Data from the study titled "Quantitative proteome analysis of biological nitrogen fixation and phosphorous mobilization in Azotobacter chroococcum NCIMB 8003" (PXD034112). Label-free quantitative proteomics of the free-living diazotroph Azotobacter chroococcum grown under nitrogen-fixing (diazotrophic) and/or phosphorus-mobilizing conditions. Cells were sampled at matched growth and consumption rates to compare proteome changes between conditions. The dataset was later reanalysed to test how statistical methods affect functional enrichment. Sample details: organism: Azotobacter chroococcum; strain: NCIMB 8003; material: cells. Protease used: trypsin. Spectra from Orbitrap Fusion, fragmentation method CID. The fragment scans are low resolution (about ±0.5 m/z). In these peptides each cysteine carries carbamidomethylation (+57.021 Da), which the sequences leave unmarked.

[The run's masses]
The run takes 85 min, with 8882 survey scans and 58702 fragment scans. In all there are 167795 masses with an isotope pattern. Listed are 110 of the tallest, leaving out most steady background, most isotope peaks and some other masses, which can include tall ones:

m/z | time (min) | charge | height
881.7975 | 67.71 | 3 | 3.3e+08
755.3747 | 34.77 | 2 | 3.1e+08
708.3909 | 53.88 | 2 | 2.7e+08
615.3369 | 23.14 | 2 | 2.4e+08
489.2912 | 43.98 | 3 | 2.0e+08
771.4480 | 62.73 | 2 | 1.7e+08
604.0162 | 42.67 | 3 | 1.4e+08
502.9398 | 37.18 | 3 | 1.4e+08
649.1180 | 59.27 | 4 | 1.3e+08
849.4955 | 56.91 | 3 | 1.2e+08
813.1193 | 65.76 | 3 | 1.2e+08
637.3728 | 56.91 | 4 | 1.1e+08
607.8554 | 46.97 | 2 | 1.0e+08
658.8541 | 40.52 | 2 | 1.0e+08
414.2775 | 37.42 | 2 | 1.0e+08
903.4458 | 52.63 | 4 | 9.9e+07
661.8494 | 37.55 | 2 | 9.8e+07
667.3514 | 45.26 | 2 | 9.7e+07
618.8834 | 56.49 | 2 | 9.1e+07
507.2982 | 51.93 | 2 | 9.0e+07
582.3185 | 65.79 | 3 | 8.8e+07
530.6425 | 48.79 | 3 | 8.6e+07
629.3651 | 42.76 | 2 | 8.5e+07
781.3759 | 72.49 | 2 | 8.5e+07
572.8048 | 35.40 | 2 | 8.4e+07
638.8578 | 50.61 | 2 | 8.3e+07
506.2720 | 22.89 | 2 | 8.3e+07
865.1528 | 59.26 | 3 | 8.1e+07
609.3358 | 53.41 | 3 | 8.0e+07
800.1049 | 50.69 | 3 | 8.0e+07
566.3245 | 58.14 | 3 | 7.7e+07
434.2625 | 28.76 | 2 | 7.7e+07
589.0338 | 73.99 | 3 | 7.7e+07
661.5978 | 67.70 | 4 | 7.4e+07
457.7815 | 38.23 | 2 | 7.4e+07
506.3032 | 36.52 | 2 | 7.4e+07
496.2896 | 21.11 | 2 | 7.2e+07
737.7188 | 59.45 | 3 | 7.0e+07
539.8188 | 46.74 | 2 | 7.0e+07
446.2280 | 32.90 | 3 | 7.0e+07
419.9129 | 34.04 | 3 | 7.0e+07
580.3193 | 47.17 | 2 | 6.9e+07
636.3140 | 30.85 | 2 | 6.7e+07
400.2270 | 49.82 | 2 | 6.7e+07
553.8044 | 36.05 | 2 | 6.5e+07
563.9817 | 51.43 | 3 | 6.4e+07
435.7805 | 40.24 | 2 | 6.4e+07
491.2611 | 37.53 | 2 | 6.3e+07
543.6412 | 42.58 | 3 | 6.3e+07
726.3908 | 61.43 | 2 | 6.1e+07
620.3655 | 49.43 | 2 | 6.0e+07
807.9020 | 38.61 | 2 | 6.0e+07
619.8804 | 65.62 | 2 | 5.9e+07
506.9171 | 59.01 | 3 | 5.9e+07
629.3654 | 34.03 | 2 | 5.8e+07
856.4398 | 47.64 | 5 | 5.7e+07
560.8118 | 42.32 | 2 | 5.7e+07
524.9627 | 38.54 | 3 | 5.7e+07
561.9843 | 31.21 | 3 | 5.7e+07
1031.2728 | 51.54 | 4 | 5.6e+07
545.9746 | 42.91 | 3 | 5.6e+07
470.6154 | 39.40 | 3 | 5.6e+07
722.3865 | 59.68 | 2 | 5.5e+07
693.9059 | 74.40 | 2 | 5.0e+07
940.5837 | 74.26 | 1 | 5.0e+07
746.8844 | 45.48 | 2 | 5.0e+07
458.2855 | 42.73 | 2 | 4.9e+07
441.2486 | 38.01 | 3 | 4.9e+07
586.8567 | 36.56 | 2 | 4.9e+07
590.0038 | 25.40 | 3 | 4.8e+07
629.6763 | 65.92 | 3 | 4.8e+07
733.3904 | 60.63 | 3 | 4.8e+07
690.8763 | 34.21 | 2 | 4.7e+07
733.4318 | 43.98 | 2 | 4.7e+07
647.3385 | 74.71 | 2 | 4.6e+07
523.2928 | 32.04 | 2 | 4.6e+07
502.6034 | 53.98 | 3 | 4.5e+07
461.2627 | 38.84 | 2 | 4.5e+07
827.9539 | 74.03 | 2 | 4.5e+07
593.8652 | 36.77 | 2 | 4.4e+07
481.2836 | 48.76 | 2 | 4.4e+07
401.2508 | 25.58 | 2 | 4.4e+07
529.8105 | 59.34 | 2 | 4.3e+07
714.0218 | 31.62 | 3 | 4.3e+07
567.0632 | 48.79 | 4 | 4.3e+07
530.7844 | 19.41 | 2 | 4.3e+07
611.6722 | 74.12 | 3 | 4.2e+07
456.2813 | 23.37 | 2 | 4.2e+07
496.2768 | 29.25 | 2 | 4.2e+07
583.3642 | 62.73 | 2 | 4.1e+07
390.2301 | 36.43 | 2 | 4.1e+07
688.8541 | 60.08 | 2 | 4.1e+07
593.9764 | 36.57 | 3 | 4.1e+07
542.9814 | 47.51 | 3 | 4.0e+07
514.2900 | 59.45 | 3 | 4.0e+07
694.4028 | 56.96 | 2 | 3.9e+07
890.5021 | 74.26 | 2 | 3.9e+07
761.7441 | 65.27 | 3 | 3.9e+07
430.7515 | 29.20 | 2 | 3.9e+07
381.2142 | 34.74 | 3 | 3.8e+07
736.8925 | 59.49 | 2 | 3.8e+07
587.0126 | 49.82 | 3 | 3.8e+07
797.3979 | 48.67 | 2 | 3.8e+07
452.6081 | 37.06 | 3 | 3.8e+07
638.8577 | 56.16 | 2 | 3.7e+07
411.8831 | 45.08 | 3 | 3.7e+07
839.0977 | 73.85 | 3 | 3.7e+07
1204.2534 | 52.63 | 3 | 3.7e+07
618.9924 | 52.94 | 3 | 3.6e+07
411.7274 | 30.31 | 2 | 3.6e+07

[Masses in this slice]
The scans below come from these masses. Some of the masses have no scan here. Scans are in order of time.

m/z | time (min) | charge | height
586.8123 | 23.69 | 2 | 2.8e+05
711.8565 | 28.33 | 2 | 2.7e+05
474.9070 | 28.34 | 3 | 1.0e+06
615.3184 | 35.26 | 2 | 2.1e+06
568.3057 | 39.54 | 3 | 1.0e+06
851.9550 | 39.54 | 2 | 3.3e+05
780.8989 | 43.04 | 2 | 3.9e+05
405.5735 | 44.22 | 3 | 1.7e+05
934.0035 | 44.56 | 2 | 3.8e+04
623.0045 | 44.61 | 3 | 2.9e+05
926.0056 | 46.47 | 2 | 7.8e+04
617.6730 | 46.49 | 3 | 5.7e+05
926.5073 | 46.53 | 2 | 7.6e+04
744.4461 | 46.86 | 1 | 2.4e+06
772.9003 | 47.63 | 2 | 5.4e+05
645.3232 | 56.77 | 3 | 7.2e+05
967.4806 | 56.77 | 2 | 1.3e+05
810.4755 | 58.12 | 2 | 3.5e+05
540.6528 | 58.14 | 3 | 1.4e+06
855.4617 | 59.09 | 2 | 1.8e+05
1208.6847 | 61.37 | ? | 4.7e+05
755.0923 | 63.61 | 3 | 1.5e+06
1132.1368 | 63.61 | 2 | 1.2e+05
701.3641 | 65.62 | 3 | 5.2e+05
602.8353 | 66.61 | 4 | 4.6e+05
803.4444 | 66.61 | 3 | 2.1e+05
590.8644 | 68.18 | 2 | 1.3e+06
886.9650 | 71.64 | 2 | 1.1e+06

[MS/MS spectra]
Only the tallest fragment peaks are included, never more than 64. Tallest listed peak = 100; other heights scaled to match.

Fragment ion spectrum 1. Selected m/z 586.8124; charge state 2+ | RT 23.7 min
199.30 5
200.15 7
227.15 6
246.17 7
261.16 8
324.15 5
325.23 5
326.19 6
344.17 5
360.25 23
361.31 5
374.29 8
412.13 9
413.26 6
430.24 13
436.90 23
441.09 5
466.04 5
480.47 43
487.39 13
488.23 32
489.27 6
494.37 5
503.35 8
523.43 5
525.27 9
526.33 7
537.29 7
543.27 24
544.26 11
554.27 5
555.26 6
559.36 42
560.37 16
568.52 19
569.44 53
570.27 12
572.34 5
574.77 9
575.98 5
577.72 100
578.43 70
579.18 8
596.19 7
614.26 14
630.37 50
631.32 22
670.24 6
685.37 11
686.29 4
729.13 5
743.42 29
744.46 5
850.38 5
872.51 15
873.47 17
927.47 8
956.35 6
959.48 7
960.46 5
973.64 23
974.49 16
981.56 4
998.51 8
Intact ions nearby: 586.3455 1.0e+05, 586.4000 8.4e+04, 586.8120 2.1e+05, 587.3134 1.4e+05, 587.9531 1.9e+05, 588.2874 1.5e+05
Putative IDs:
- AQTEIAANQAR, probability 0.99
Peak assignments: 200.15 b2, 246.17 y2, 374.29 y3, 412.13 b4-H2O, 430.24 b4, 436.90 y8²⁺, 487.39 y9²⁺, 488.23 y4, 489.27 y4 M+1, 525.27 b5-H2O, 543.27 b5, 544.26 b5 M+1, 559.36 y5, 560.37 y5 M+1, 577.72 p-H2O²⁺, 614.26 b6, 630.37 y6, 631.32 y6 M+1, 685.37 b7, 686.29 b7 M+1, 743.42 y7, 744.46 y7 M+1, 872.51 y8, 927.47 b9, 973.64 y9, 974.49 y9 M+1, 981.56 b10-NH3, 998.51 b10

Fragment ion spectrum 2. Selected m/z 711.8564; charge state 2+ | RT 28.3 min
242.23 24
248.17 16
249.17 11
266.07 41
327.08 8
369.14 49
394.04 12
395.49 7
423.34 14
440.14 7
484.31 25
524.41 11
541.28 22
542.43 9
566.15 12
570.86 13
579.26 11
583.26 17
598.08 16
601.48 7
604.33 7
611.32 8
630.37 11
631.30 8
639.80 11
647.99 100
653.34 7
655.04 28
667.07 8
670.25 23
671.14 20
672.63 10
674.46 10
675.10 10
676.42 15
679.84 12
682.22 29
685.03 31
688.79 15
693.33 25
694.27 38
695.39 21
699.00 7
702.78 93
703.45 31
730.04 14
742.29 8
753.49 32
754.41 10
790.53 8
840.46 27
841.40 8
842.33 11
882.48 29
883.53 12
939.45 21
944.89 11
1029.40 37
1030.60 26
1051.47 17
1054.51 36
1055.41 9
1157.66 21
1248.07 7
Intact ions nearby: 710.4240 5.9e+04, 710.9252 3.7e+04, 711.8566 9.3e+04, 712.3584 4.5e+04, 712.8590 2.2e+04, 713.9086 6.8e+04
Putative IDs:
- AGHQFEAVVDGHR, probability 0.99
Peak assignments: 248.17 b3-H2O, 266.07 b3, 369.14 y3, 394.04 b4, 484.31 y4, 524.41 b5-NH3, 541.28 b5, 542.43 b5 M+1, 579.26 y10²⁺, 583.26 y5, 647.99 y11²⁺, 653.34 b6-NH3, 670.25 b6, 676.42 y12²⁺, 682.22 y6, 702.78 p-H2O²⁺, 753.49 y7, 754.41 y7 M+1, 840.46 b8, 841.40 b8 M+1, 882.48 y8, 883.53 y8 M+1, 939.45 b9, 1029.40 y9, 1054.51 b10, 1055.41 b10 M+1, 1157.66 y10

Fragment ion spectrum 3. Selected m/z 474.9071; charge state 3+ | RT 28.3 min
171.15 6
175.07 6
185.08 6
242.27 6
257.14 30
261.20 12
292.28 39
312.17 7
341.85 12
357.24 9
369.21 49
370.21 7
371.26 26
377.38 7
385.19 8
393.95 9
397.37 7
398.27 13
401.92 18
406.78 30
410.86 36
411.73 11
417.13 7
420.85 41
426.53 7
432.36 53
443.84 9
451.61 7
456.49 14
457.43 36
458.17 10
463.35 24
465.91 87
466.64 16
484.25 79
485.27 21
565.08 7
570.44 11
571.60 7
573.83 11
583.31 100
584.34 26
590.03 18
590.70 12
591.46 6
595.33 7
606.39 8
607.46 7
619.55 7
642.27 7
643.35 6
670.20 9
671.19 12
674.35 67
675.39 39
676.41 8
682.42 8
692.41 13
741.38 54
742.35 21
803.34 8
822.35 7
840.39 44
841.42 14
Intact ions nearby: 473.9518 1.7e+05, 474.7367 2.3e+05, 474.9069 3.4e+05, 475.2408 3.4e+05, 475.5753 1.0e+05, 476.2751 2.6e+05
Same neutral mass as scan 2, at another charge and at about the same time. The peaks in common include that scan's b6, b8, y3, y4, y5 and y6.
Putative IDs:
- AGHQFEAVVDGHR, probability 0.99
Peak assignments: 175.07 y1, 185.08 y3²⁺, 292.28 y5²⁺, 312.17 y2, 341.85 y6²⁺, 369.21 y3, 370.21 y3 M+1, 371.26 b7²⁺, 377.38 y7²⁺, 420.85 b8²⁺, 432.36 y11³⁺, 484.25 y4, 485.27 y4 M+1, 570.44 y10-H2O²⁺, 583.31 y5, 584.34 y5 M+1, 670.20 b6, 682.42 y6, 741.38 b7, 742.35 b7 M+1, 840.39 b8, 841.42 b8 M+1

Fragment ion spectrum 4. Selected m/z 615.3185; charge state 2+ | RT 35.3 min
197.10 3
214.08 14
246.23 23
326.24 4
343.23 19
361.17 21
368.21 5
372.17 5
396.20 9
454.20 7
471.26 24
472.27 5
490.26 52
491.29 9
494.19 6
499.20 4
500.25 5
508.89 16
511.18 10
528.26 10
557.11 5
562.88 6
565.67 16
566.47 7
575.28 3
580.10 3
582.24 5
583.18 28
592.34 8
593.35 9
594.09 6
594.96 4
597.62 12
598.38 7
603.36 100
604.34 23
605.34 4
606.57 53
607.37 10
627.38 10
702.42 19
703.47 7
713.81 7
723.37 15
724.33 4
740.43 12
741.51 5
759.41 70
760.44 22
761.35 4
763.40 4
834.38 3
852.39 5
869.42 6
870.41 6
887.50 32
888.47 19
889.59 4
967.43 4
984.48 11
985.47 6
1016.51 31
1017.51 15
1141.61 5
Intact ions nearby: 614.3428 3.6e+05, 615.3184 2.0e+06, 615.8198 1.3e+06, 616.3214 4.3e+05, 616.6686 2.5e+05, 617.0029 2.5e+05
Putative IDs:
- VNEQGVIEDAR, probability 0.99
Peak assignments: 197.10 b2-NH3, 214.08 b2, 246.23 y2, 326.24 b3-NH3, 343.23 b3, 361.17 y3, 454.20 b4-NH3, 471.26 b4, 490.26 y4, 491.29 y4 M+1, 508.89 y9²⁺, 511.18 b5-NH3, 528.26 b5, 603.36 y5, 604.34 y5 M+1, 606.57 p-H2O²⁺, 627.38 b6, 702.42 y6, 703.47 y6 M+1, 723.37 b7-NH3, 724.33 b7-NH3 M+1, 740.43 b7, 759.41 y7, 760.44 y7 M+1, 852.39 b8-NH3, 869.42 b8, 887.50 y8, 888.47 y8 M+1, 967.43 b9-NH3, 984.48 b9, 985.47 b9 M+1, 1016.51 y9, 1017.51 y9 M+1

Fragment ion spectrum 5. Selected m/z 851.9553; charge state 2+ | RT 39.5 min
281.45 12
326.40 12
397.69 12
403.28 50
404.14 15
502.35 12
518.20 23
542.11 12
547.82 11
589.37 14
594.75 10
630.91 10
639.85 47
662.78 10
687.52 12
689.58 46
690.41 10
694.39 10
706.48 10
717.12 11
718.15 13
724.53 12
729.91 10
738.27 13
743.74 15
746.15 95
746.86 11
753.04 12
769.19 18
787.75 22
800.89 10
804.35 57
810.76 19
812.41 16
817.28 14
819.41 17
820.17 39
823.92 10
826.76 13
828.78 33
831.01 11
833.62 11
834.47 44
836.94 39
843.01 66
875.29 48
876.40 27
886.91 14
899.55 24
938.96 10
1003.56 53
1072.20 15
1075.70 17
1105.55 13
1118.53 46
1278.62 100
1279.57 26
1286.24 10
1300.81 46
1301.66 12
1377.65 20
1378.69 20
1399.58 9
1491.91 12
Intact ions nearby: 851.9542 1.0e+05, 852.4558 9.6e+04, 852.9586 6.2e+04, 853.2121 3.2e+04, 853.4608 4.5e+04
Putative IDs:
- LVLVCDKASQADVER, probability 0.99
Peak assignments: 326.40 b3, 403.28 y3, 404.14 y3 M+1, 502.35 y9²⁺, 518.20 y4, 589.37 y5, 639.85 y11²⁺, 689.58 y12²⁺, 746.15 y13²⁺, 804.35 y7, 843.01 p-H2O²⁺, 875.29 y8, 876.40 y8 M+1, 899.55 b8, 1003.56 y9, 1118.53 y10, 1278.62 y11, 1279.57 y11 M+1, 1300.81 b12, 1301.66 b12 M+1, 1377.65 y12, 1378.69 y12 M+1, 1399.58 b13

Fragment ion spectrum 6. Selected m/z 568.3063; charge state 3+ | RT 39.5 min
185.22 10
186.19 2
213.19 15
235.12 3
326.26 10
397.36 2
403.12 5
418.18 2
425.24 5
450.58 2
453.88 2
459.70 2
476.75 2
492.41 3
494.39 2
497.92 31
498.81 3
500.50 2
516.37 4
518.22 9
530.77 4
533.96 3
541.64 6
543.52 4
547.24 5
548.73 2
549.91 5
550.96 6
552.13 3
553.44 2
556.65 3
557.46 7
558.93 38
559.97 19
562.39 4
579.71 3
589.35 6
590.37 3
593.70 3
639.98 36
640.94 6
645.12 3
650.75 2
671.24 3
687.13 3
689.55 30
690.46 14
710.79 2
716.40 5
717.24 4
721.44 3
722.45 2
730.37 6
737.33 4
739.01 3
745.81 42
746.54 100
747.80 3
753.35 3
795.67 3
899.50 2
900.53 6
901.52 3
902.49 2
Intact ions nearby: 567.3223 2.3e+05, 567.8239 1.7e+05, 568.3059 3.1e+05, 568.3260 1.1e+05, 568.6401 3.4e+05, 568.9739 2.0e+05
Same neutral mass as scan 5, in a different charge state and at about the same time. The peaks in common include that scan's b3, b8, y4, y5, y11²⁺, y12²⁺ and y13²⁺.
Putative IDs:
- LVLVCDKASQADVER, probability 0.99
Peak assignments: 185.22 a2, 213.19 b2, 326.26 b3, 425.24 b4, 497.92 y13³⁺, 518.22 y4, 589.35 y5, 590.37 y5 M+1, 639.98 y11²⁺, 689.55 y12²⁺, 745.81 y13²⁺, 899.50 b8

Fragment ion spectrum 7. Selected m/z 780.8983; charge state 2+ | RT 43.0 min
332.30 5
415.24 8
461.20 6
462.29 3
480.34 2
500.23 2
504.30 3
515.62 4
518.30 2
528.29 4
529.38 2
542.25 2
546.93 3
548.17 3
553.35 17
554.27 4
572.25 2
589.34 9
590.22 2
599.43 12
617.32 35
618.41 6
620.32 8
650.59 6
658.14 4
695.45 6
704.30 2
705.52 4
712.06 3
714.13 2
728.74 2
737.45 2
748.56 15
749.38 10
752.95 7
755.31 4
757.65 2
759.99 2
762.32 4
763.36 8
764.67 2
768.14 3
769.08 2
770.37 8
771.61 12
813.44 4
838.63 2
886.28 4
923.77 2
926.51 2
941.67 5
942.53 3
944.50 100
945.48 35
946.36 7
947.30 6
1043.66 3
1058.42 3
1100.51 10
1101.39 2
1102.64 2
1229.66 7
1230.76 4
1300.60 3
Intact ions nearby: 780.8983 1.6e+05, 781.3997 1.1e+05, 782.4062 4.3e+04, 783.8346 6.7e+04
Putative IDs:
- M(+15.99)LAEGVPVGAGTDATR, probability 0.98
Peak assignments: 332.30 b3, 461.20 b4, 462.29 y4, 500.23 b5-H2O, 518.30 b5, 589.34 a6, 599.43 b6-H2O, 617.32 b6, 618.41 b6 M+1, 620.32 y6, 748.56 y8, 771.61 p-H2O²⁺, 813.44 b8, 926.51 y10-H2O, 944.50 y10, 945.48 y10 M+1, 1043.66 y11, 1100.51 y12, 1101.39 y12 M+1, 1229.66 y13, 1230.76 y13 M+1, 1300.60 y14

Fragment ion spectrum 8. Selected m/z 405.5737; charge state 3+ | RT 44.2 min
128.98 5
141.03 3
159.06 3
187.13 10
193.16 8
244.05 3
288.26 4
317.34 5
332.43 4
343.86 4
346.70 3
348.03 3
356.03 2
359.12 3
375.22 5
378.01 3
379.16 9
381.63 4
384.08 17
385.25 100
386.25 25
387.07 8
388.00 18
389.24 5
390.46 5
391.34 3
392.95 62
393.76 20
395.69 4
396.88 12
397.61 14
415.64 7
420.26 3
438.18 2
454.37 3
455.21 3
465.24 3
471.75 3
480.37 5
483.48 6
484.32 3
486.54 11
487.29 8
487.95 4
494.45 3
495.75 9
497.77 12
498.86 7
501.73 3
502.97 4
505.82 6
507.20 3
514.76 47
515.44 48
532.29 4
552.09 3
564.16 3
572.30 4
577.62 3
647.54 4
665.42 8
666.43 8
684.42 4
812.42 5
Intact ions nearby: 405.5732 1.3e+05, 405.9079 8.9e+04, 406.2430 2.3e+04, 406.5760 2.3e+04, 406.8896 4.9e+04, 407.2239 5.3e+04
Putative IDs:
- ADGPIKTFPLR, probability 0.99
Peak assignments: 159.06 a2, 187.13 b2, 193.16 y3²⁺, 244.05 b3, 288.26 y2, 317.34 y5²⁺, 385.25 y3, 386.25 y3 M+1, 454.37 b5, 486.54 y8²⁺, 514.76 y9²⁺, 532.29 y4, 572.30 y10²⁺, 665.42 b7-H2O

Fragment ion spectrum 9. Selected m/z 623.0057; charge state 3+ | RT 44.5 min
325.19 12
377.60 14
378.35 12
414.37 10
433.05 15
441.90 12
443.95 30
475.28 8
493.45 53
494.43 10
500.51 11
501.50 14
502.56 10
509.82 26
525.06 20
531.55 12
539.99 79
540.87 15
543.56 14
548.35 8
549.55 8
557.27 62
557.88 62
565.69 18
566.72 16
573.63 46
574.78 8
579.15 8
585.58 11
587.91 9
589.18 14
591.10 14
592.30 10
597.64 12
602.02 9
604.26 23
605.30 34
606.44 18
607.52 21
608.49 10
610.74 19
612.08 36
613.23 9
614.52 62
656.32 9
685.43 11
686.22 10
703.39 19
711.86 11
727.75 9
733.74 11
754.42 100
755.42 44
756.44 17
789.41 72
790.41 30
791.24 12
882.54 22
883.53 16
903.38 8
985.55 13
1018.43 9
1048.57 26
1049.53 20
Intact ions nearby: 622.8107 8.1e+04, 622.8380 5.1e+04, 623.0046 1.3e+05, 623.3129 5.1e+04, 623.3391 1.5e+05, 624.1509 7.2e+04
Putative IDs:
- M(+15.99)ARDGIEPVQPGSVGPLK, probability 0.90
Peak assignments: 414.37 y4, 441.90 y9²⁺, 443.95 b8²⁺, 493.45 b9²⁺, 539.99 y11²⁺, 557.27 b10²⁺, 604.26 y12²⁺, 754.42 y8, 755.42 y8 M+1, 789.41 b7, 790.41 b7 M+1, 882.54 y9, 985.55 b9

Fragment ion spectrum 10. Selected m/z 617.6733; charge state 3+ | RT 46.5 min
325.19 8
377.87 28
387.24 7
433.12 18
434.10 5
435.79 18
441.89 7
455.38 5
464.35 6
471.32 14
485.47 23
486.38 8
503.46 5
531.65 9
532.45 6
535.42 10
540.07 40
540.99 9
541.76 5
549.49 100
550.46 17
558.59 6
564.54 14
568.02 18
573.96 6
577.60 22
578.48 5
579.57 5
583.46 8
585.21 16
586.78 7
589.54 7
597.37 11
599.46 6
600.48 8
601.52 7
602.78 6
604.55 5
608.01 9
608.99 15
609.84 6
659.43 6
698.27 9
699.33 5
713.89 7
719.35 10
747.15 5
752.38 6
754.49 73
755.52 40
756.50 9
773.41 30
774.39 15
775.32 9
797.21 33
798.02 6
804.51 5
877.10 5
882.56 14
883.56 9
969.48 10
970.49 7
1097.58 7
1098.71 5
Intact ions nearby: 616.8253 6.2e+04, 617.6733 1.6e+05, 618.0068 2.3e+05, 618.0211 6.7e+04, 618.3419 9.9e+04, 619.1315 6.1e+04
Relative to scan 9, the neutral mass is about 16.00 Da lighter. The peaks in common include scan 9's y8, y9, y9²⁺, y11²⁺ and y12²⁺. Shifted by that mass, divided by the ion's charge: scan 9's b7 to 773.41, b8²⁺ to 435.79, b9 to 969.48, b9²⁺ to 485.47, b10²⁺ to 549.49.
Putative IDs:
- MARDGIEPVQPGSVGPLK, probability 0.99
Peak assignments: 377.87 y8²⁺, 387.24 b7²⁺, 435.79 b8²⁺, 441.89 y9²⁺, 485.47 b9²⁺, 540.07 y11²⁺, 549.49 b10²⁺, 583.46 y6-NH3, 600.48 y6, 604.55 y12²⁺, 719.35 b14²⁺, 747.15 y15²⁺, 754.49 y8, 755.52 y8 M+1, 773.41 b7, 774.39 b7 M+1, 882.56 y9, 883.56 y9 M+1, 969.48 b9, 970.49 b9 M+1, 1097.58 b10, 1098.71 b10 M+1

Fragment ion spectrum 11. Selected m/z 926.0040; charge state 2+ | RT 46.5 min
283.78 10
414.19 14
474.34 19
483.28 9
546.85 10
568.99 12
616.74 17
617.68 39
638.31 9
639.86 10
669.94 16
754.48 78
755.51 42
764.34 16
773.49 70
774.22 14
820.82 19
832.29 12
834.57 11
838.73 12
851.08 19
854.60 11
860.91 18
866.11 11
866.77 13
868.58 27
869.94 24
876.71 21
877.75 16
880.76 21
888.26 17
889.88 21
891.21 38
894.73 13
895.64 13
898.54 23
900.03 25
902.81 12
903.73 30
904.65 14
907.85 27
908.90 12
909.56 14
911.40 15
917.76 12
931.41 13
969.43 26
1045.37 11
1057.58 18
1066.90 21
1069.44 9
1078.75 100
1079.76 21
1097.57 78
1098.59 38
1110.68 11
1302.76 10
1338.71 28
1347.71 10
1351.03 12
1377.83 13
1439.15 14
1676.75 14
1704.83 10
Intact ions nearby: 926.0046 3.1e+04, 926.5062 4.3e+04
The same neutral mass as scan 10, at another charge and at about the same time. The peaks in common include scan 10's b7, b9, b10 and y8.
Putative IDs:
- MARDGIEPVQPGSVGPLK, probability 0.99
Peak assignments: 414.19 y4, 474.34 b4, 669.94 b13²⁺, 754.48 y8, 755.51 y8 M+1, 773.49 b7, 969.43 b9, 1078.75 y11, 1079.76 y11 M+1, 1097.57 b10, 1098.59 b10 M+1, 1302.76 y13-H2O, 1338.71 b13, 1377.83 y14, 1704.83 b17

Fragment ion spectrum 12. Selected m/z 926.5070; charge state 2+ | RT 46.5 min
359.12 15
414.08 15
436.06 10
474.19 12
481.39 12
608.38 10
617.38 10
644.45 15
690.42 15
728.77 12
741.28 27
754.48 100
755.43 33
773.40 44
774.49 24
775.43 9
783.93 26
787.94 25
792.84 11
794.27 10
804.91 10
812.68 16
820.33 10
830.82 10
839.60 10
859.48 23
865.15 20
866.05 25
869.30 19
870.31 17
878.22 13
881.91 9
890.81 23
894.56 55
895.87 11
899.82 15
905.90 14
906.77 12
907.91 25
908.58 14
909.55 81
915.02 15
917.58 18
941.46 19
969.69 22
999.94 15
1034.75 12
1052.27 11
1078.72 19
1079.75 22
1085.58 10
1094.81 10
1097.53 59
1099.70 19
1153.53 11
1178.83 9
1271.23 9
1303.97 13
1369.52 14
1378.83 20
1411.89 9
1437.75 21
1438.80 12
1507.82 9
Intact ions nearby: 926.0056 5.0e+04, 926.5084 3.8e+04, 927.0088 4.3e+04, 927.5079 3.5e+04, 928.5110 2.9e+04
Putative IDs:
- MARDGIEPVQPGSVGPLK at M+1, probability 0.90
Peak assignments: 359.12 b3, 474.19 b4, 644.45 b6, 754.48 y8, 755.43 y8 M+1, 773.40 b7, 774.49 b7 M+1, 1078.72 y11, 1097.53 b10, 1437.75 b14, 1438.80 b14 M+1

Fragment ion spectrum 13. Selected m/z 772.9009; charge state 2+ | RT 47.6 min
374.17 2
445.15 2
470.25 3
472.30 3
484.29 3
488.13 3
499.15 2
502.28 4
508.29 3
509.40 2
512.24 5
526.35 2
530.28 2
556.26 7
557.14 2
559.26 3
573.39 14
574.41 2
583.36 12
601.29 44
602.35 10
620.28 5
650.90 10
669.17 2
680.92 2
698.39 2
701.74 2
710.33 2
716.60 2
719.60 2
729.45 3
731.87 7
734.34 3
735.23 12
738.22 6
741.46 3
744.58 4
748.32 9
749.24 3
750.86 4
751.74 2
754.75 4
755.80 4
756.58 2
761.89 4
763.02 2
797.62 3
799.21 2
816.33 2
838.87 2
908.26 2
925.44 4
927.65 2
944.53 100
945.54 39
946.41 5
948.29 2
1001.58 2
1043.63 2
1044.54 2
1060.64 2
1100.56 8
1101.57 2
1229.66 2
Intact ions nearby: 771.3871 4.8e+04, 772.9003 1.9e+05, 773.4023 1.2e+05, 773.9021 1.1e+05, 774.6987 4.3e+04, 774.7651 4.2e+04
Compared with scan 7, the neutral mass is about 15.99 Da lighter. The peaks in common include scan 7's y6, y8, y10, y11, y12 and y13. Moved by the same mass: scan 7's b5 to 502.28, b6 to 601.29.
Putative IDs:
- MLAEGVPVGAGTDATR, probability 0.99
Peak assignments: 484.29 b5-H2O, 502.28 b5, 573.39 a6, 583.36 b6-H2O, 601.29 b6, 602.35 b6 M+1, 620.28 y6, 650.90 y14²⁺, 748.32 y8, 749.24 y8 M+1, 925.44 b10, 944.53 y10, 945.54 y10 M+1, 1043.63 y11, 1100.56 y12, 1101.57 y12 M+1, 1229.66 y13

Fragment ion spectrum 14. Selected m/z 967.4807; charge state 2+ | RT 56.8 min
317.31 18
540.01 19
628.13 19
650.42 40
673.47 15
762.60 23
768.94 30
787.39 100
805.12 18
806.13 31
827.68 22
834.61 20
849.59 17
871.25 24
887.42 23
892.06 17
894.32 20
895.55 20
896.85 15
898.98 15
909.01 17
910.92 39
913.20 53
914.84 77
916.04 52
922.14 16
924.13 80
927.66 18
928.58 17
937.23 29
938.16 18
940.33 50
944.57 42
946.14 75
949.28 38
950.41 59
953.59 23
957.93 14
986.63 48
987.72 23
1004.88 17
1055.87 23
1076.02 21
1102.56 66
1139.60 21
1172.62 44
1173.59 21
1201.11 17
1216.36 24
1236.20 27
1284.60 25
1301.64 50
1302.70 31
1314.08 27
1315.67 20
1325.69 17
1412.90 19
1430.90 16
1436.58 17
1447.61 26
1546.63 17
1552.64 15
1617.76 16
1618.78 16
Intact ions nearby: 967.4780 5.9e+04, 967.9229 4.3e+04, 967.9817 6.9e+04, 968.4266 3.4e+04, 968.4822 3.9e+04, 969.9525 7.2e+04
Putative IDs:
- FQLDEEADAQHYGIGIK, probability 0.99
Peak assignments: 317.31 y3, 650.42 y6, 787.39 y7, 986.63 y9, 987.72 y9 M+1, 1172.62 y11, 1173.59 y11 M+1, 1284.60 b11, 1301.64 y12, 1302.70 y12 M+1, 1447.61 b12, 1617.76 b14, 1618.78 b14 M+1

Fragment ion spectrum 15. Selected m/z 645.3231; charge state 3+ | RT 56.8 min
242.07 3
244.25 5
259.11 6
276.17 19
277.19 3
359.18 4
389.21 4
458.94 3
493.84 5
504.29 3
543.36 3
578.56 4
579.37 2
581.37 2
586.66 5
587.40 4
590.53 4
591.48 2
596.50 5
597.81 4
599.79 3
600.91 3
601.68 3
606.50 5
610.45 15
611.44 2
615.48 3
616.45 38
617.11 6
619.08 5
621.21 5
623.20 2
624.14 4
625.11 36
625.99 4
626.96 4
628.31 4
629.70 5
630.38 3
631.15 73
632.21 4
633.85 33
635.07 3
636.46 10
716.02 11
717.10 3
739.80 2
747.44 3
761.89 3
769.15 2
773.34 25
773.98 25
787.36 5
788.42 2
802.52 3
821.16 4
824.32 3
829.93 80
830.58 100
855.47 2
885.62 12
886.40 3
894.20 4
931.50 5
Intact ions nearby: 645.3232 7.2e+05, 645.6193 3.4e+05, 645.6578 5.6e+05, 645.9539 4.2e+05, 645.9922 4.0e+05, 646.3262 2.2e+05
Putative IDs:
- FQLDEEADAQHYGIGIK, probability 0.99
Peak assignments: 276.17 b2, 389.21 b3, 504.29 b4, 633.85 b11-H2O²⁺, 716.02 y13²⁺, 773.34 y14²⁺, 787.36 y7, 788.42 y7 M+1, 829.93 y15²⁺, 885.62 b16-H2O²⁺ or y16-NH3²⁺

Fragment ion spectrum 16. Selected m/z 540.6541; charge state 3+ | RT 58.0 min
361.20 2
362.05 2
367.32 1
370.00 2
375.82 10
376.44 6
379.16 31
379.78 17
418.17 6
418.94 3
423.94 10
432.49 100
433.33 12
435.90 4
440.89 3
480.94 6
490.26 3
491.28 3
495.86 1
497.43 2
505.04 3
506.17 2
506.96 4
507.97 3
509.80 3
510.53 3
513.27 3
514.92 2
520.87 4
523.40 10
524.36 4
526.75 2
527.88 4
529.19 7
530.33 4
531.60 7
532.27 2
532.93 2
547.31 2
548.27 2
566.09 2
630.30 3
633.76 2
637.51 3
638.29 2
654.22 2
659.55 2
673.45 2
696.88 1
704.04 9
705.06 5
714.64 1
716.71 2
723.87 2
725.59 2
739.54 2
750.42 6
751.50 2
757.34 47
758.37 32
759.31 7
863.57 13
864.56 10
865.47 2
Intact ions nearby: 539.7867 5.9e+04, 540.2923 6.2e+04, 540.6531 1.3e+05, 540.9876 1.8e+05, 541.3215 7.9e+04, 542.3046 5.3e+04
Putative IDs:
- GRPLVNLLPLGEGER, probability 0.99
Peak assignments: 375.82 b7²⁺, 379.16 y7²⁺, 432.49 b8²⁺, 435.90 y8²⁺, 480.94 b9²⁺, 490.26 y4, 523.40 b5, 524.36 b5 M+1, 630.30 b12²⁺, 704.04 y13²⁺, 750.42 b7, 751.50 b7 M+1, 757.34 y7, 863.57 b8

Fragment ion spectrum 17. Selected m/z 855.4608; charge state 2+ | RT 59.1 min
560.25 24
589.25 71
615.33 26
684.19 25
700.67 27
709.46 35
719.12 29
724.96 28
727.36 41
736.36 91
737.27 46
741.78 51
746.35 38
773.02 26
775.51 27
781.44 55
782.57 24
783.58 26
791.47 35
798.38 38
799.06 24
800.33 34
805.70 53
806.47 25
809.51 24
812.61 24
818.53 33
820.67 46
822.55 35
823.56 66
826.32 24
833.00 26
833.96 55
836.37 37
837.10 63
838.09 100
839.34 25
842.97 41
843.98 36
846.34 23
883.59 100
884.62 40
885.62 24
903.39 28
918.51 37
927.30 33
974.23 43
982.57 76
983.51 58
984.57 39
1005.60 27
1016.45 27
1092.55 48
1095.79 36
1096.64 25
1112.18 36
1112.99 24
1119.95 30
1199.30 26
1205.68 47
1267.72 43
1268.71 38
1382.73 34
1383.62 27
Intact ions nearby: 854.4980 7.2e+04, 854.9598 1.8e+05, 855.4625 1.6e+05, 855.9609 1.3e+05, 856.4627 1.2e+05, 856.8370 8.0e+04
Putative IDs: no peptide assigned

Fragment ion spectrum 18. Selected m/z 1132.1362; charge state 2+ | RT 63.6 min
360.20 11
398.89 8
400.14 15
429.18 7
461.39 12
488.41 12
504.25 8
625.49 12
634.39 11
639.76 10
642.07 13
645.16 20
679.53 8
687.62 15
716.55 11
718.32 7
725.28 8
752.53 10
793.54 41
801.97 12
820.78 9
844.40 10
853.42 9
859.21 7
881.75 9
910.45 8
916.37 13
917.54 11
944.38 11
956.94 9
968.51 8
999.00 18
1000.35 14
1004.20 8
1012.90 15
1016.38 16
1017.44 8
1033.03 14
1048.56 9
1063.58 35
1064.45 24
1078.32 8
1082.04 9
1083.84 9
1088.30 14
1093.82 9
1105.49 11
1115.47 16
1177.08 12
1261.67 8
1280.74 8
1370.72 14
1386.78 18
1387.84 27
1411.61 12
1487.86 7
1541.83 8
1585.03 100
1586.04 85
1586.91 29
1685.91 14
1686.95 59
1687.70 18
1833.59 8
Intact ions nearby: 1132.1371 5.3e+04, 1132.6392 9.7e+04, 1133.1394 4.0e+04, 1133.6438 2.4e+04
Putative IDs:
- TVETFTPTPLLFTQGAANKVK, probability 0.99
Peak assignments: 488.41 y4, 679.53 b6, 687.62 y7, 859.21 b8-H2O, 916.37 y9, 1063.58 y10, 1064.45 y10 M+1, 1386.78 y13, 1487.86 y14, 1585.03 y15, 1586.04 y15 M+1, 1685.91 y16, 1686.95 b16-H2O, 1687.70 b16-NH3

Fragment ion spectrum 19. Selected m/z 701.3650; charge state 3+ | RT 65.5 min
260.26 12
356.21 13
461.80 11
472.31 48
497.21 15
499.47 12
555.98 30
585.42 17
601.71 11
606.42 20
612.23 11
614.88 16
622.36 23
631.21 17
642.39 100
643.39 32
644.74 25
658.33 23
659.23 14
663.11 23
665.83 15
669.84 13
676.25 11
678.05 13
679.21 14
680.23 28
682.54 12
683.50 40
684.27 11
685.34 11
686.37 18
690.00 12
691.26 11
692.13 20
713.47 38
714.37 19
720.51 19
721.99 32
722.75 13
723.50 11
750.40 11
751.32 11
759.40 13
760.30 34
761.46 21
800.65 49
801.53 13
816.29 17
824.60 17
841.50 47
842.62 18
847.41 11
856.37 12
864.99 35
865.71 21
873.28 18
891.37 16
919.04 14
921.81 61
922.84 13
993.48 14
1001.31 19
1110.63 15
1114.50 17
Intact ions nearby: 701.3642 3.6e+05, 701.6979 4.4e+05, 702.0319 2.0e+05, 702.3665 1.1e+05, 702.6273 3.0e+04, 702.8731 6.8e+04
Putative IDs:
- EMLECDLKLEQAGLPDLK, probability 0.99
Peak assignments: 260.26 y2, 356.21 b3-H2O, 472.31 y4, 585.42 y5, 606.42 y11²⁺, 622.36 b10-H2O²⁺, 631.21 b10²⁺, 642.39 y6, 643.39 y6 M+1, 663.11 y12²⁺, 686.37 b11-H2O²⁺, 713.47 y7, 714.37 y7 M+1, 720.51 y13²⁺, 721.99 b12-H2O²⁺, 750.40 b13-H2O²⁺ or a6, 759.40 b13²⁺, 760.30 b6-H2O, 761.46 b6-H2O M+1, 800.65 y14²⁺, 841.50 y8, 842.62 y8 M+1, 864.99 y15²⁺, 891.37 b7, 921.81 y16²⁺ or b16²⁺, 1114.50 b9-H2O

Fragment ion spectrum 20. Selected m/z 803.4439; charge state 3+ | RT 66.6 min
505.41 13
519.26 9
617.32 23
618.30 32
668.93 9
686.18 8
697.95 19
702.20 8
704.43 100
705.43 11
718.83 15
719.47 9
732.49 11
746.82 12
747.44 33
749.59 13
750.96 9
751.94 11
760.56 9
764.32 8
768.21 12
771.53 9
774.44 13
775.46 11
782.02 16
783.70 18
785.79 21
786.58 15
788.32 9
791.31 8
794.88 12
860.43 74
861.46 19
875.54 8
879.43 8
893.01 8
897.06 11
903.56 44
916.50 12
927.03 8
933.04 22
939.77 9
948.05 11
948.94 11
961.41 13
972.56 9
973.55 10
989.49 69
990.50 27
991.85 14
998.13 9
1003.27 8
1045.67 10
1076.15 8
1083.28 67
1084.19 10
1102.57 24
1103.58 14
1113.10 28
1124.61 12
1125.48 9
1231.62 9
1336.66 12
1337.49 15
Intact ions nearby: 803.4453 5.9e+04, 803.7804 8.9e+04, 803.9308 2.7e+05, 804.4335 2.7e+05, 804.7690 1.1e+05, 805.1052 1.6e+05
Putative IDs:
- AIESITLDREVAHLKDELMPK, probability 0.99
Peak assignments: 617.32 y5, 732.49 y6, 783.70 y13²⁺, 860.43 y7, 861.46 y7 M+1, 948.05 y16²⁺, 973.55 y8, 1083.28 b19²⁺

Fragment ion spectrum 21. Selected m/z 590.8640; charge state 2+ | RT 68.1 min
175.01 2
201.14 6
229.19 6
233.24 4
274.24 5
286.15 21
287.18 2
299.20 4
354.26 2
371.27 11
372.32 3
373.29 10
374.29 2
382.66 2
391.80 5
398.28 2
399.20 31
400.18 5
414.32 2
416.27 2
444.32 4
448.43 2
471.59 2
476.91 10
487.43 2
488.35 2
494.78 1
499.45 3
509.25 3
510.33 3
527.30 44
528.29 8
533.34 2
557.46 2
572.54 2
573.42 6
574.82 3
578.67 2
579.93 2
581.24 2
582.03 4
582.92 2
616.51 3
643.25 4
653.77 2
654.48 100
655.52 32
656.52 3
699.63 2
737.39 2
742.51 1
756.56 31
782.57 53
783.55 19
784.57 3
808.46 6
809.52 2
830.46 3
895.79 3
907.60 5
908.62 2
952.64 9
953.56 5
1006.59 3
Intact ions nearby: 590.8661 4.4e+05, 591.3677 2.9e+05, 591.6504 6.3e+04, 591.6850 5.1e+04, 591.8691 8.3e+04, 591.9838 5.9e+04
Putative IDs:
- DLGLQPLAVVR, probability 0.95
Peak assignments: 201.14 a2, 229.19 b2, 274.24 y2, 286.15 b3, 371.27 a4, 373.29 y3, 374.29 y3 M+1, 391.80 y7²⁺, 399.20 b4, 400.18 b4 M+1, 444.32 y4, 448.43 y8²⁺, 476.91 y9²⁺, 509.25 b5-H2O, 527.30 b5, 528.29 b5 M+1, 582.03 p-H2O²⁺, 654.48 y6, 655.52 y6 M+1, 737.39 b7, 782.57 y7, 783.55 y7 M+1, 808.46 b8, 809.52 b8 M+1, 907.60 b9, 908.62 b9 M+1, 952.64 y9, 953.56 y9 M+1, 1006.59 b10

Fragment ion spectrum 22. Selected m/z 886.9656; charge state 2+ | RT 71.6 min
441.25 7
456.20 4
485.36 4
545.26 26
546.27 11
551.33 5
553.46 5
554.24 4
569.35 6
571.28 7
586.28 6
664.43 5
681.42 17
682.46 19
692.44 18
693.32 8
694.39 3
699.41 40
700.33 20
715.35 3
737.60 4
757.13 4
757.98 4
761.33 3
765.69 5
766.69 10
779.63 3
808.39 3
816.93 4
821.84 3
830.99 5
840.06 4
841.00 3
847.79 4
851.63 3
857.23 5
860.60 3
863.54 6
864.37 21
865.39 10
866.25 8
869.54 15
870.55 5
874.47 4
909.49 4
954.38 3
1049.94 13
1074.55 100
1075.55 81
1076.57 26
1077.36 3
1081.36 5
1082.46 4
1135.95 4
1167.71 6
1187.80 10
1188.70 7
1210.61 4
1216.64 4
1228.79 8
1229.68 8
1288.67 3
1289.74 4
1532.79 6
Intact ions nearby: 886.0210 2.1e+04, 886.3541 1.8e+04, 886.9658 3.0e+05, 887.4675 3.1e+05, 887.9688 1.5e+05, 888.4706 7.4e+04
Putative IDs:
- LQQDTLPIGDFPLCR, probability 0.99
Peak assignments: 485.36 b4, 545.26 y4, 546.27 y4 M+1, 569.35 b5-NH3, 586.28 b5, 681.42 b6-H2O, 682.46 b6-NH3, 692.44 y5, 693.32 y5 M+1, 699.41 b6, 700.33 b6 M+1, 766.69 y13²⁺, 864.37 y7, 865.39 y7 M+1, 909.49 b8, 1074.55 y9, 1075.55 y9 M+1, 1187.80 y10, 1188.70 y10 M+1, 1210.61 b11-H2O, 1228.79 b11, 1288.67 y11

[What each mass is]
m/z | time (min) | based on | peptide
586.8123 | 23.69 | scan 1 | AQTEIAANQAR
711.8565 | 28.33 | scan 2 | AGHQFEAVVDGHR
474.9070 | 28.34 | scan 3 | AGHQFEAVVDGHR
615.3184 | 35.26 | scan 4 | VNEQGVIEDAR
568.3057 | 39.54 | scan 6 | LVLVCDKASQADVER
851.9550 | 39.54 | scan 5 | LVLVCDKASQADVER
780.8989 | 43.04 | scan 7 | M(+15.99)LAEGVPVGAGTDATR
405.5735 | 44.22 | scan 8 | ADGPIKTFPLR
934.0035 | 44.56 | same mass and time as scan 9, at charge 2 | M(+15.99)ARDGIEPVQPGSVGPLK
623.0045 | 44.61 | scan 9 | M(+15.99)ARDGIEPVQPGSVGPLK
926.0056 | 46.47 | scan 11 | MARDGIEPVQPGSVGPLK
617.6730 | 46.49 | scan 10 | MARDGIEPVQPGSVGPLK
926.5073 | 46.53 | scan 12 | MARDGIEPVQPGSVGPLK at M+1
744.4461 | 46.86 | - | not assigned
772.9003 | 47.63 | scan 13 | MLAEGVPVGAGTDATR
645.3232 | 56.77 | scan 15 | FQLDEEADAQHYGIGIK
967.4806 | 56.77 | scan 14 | FQLDEEADAQHYGIGIK
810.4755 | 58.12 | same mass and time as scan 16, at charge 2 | GRPLVNLLPLGEGER
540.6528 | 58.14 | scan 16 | GRPLVNLLPLGEGER
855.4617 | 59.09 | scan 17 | not assigned
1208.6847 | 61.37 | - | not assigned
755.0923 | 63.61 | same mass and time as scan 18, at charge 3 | TVETFTPTPLLFTQGAANKVK
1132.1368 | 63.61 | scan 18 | TVETFTPTPLLFTQGAANKVK
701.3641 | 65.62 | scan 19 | EMLECDLKLEQAGLPDLK
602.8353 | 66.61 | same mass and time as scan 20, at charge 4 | AIESITLDREVAHLKDELMPK
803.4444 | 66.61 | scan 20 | AIESITLDREVAHLKDELMPK
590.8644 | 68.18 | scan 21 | DLGLQPLAVVR
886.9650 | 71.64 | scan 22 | LQQDTLPIGDFPLCR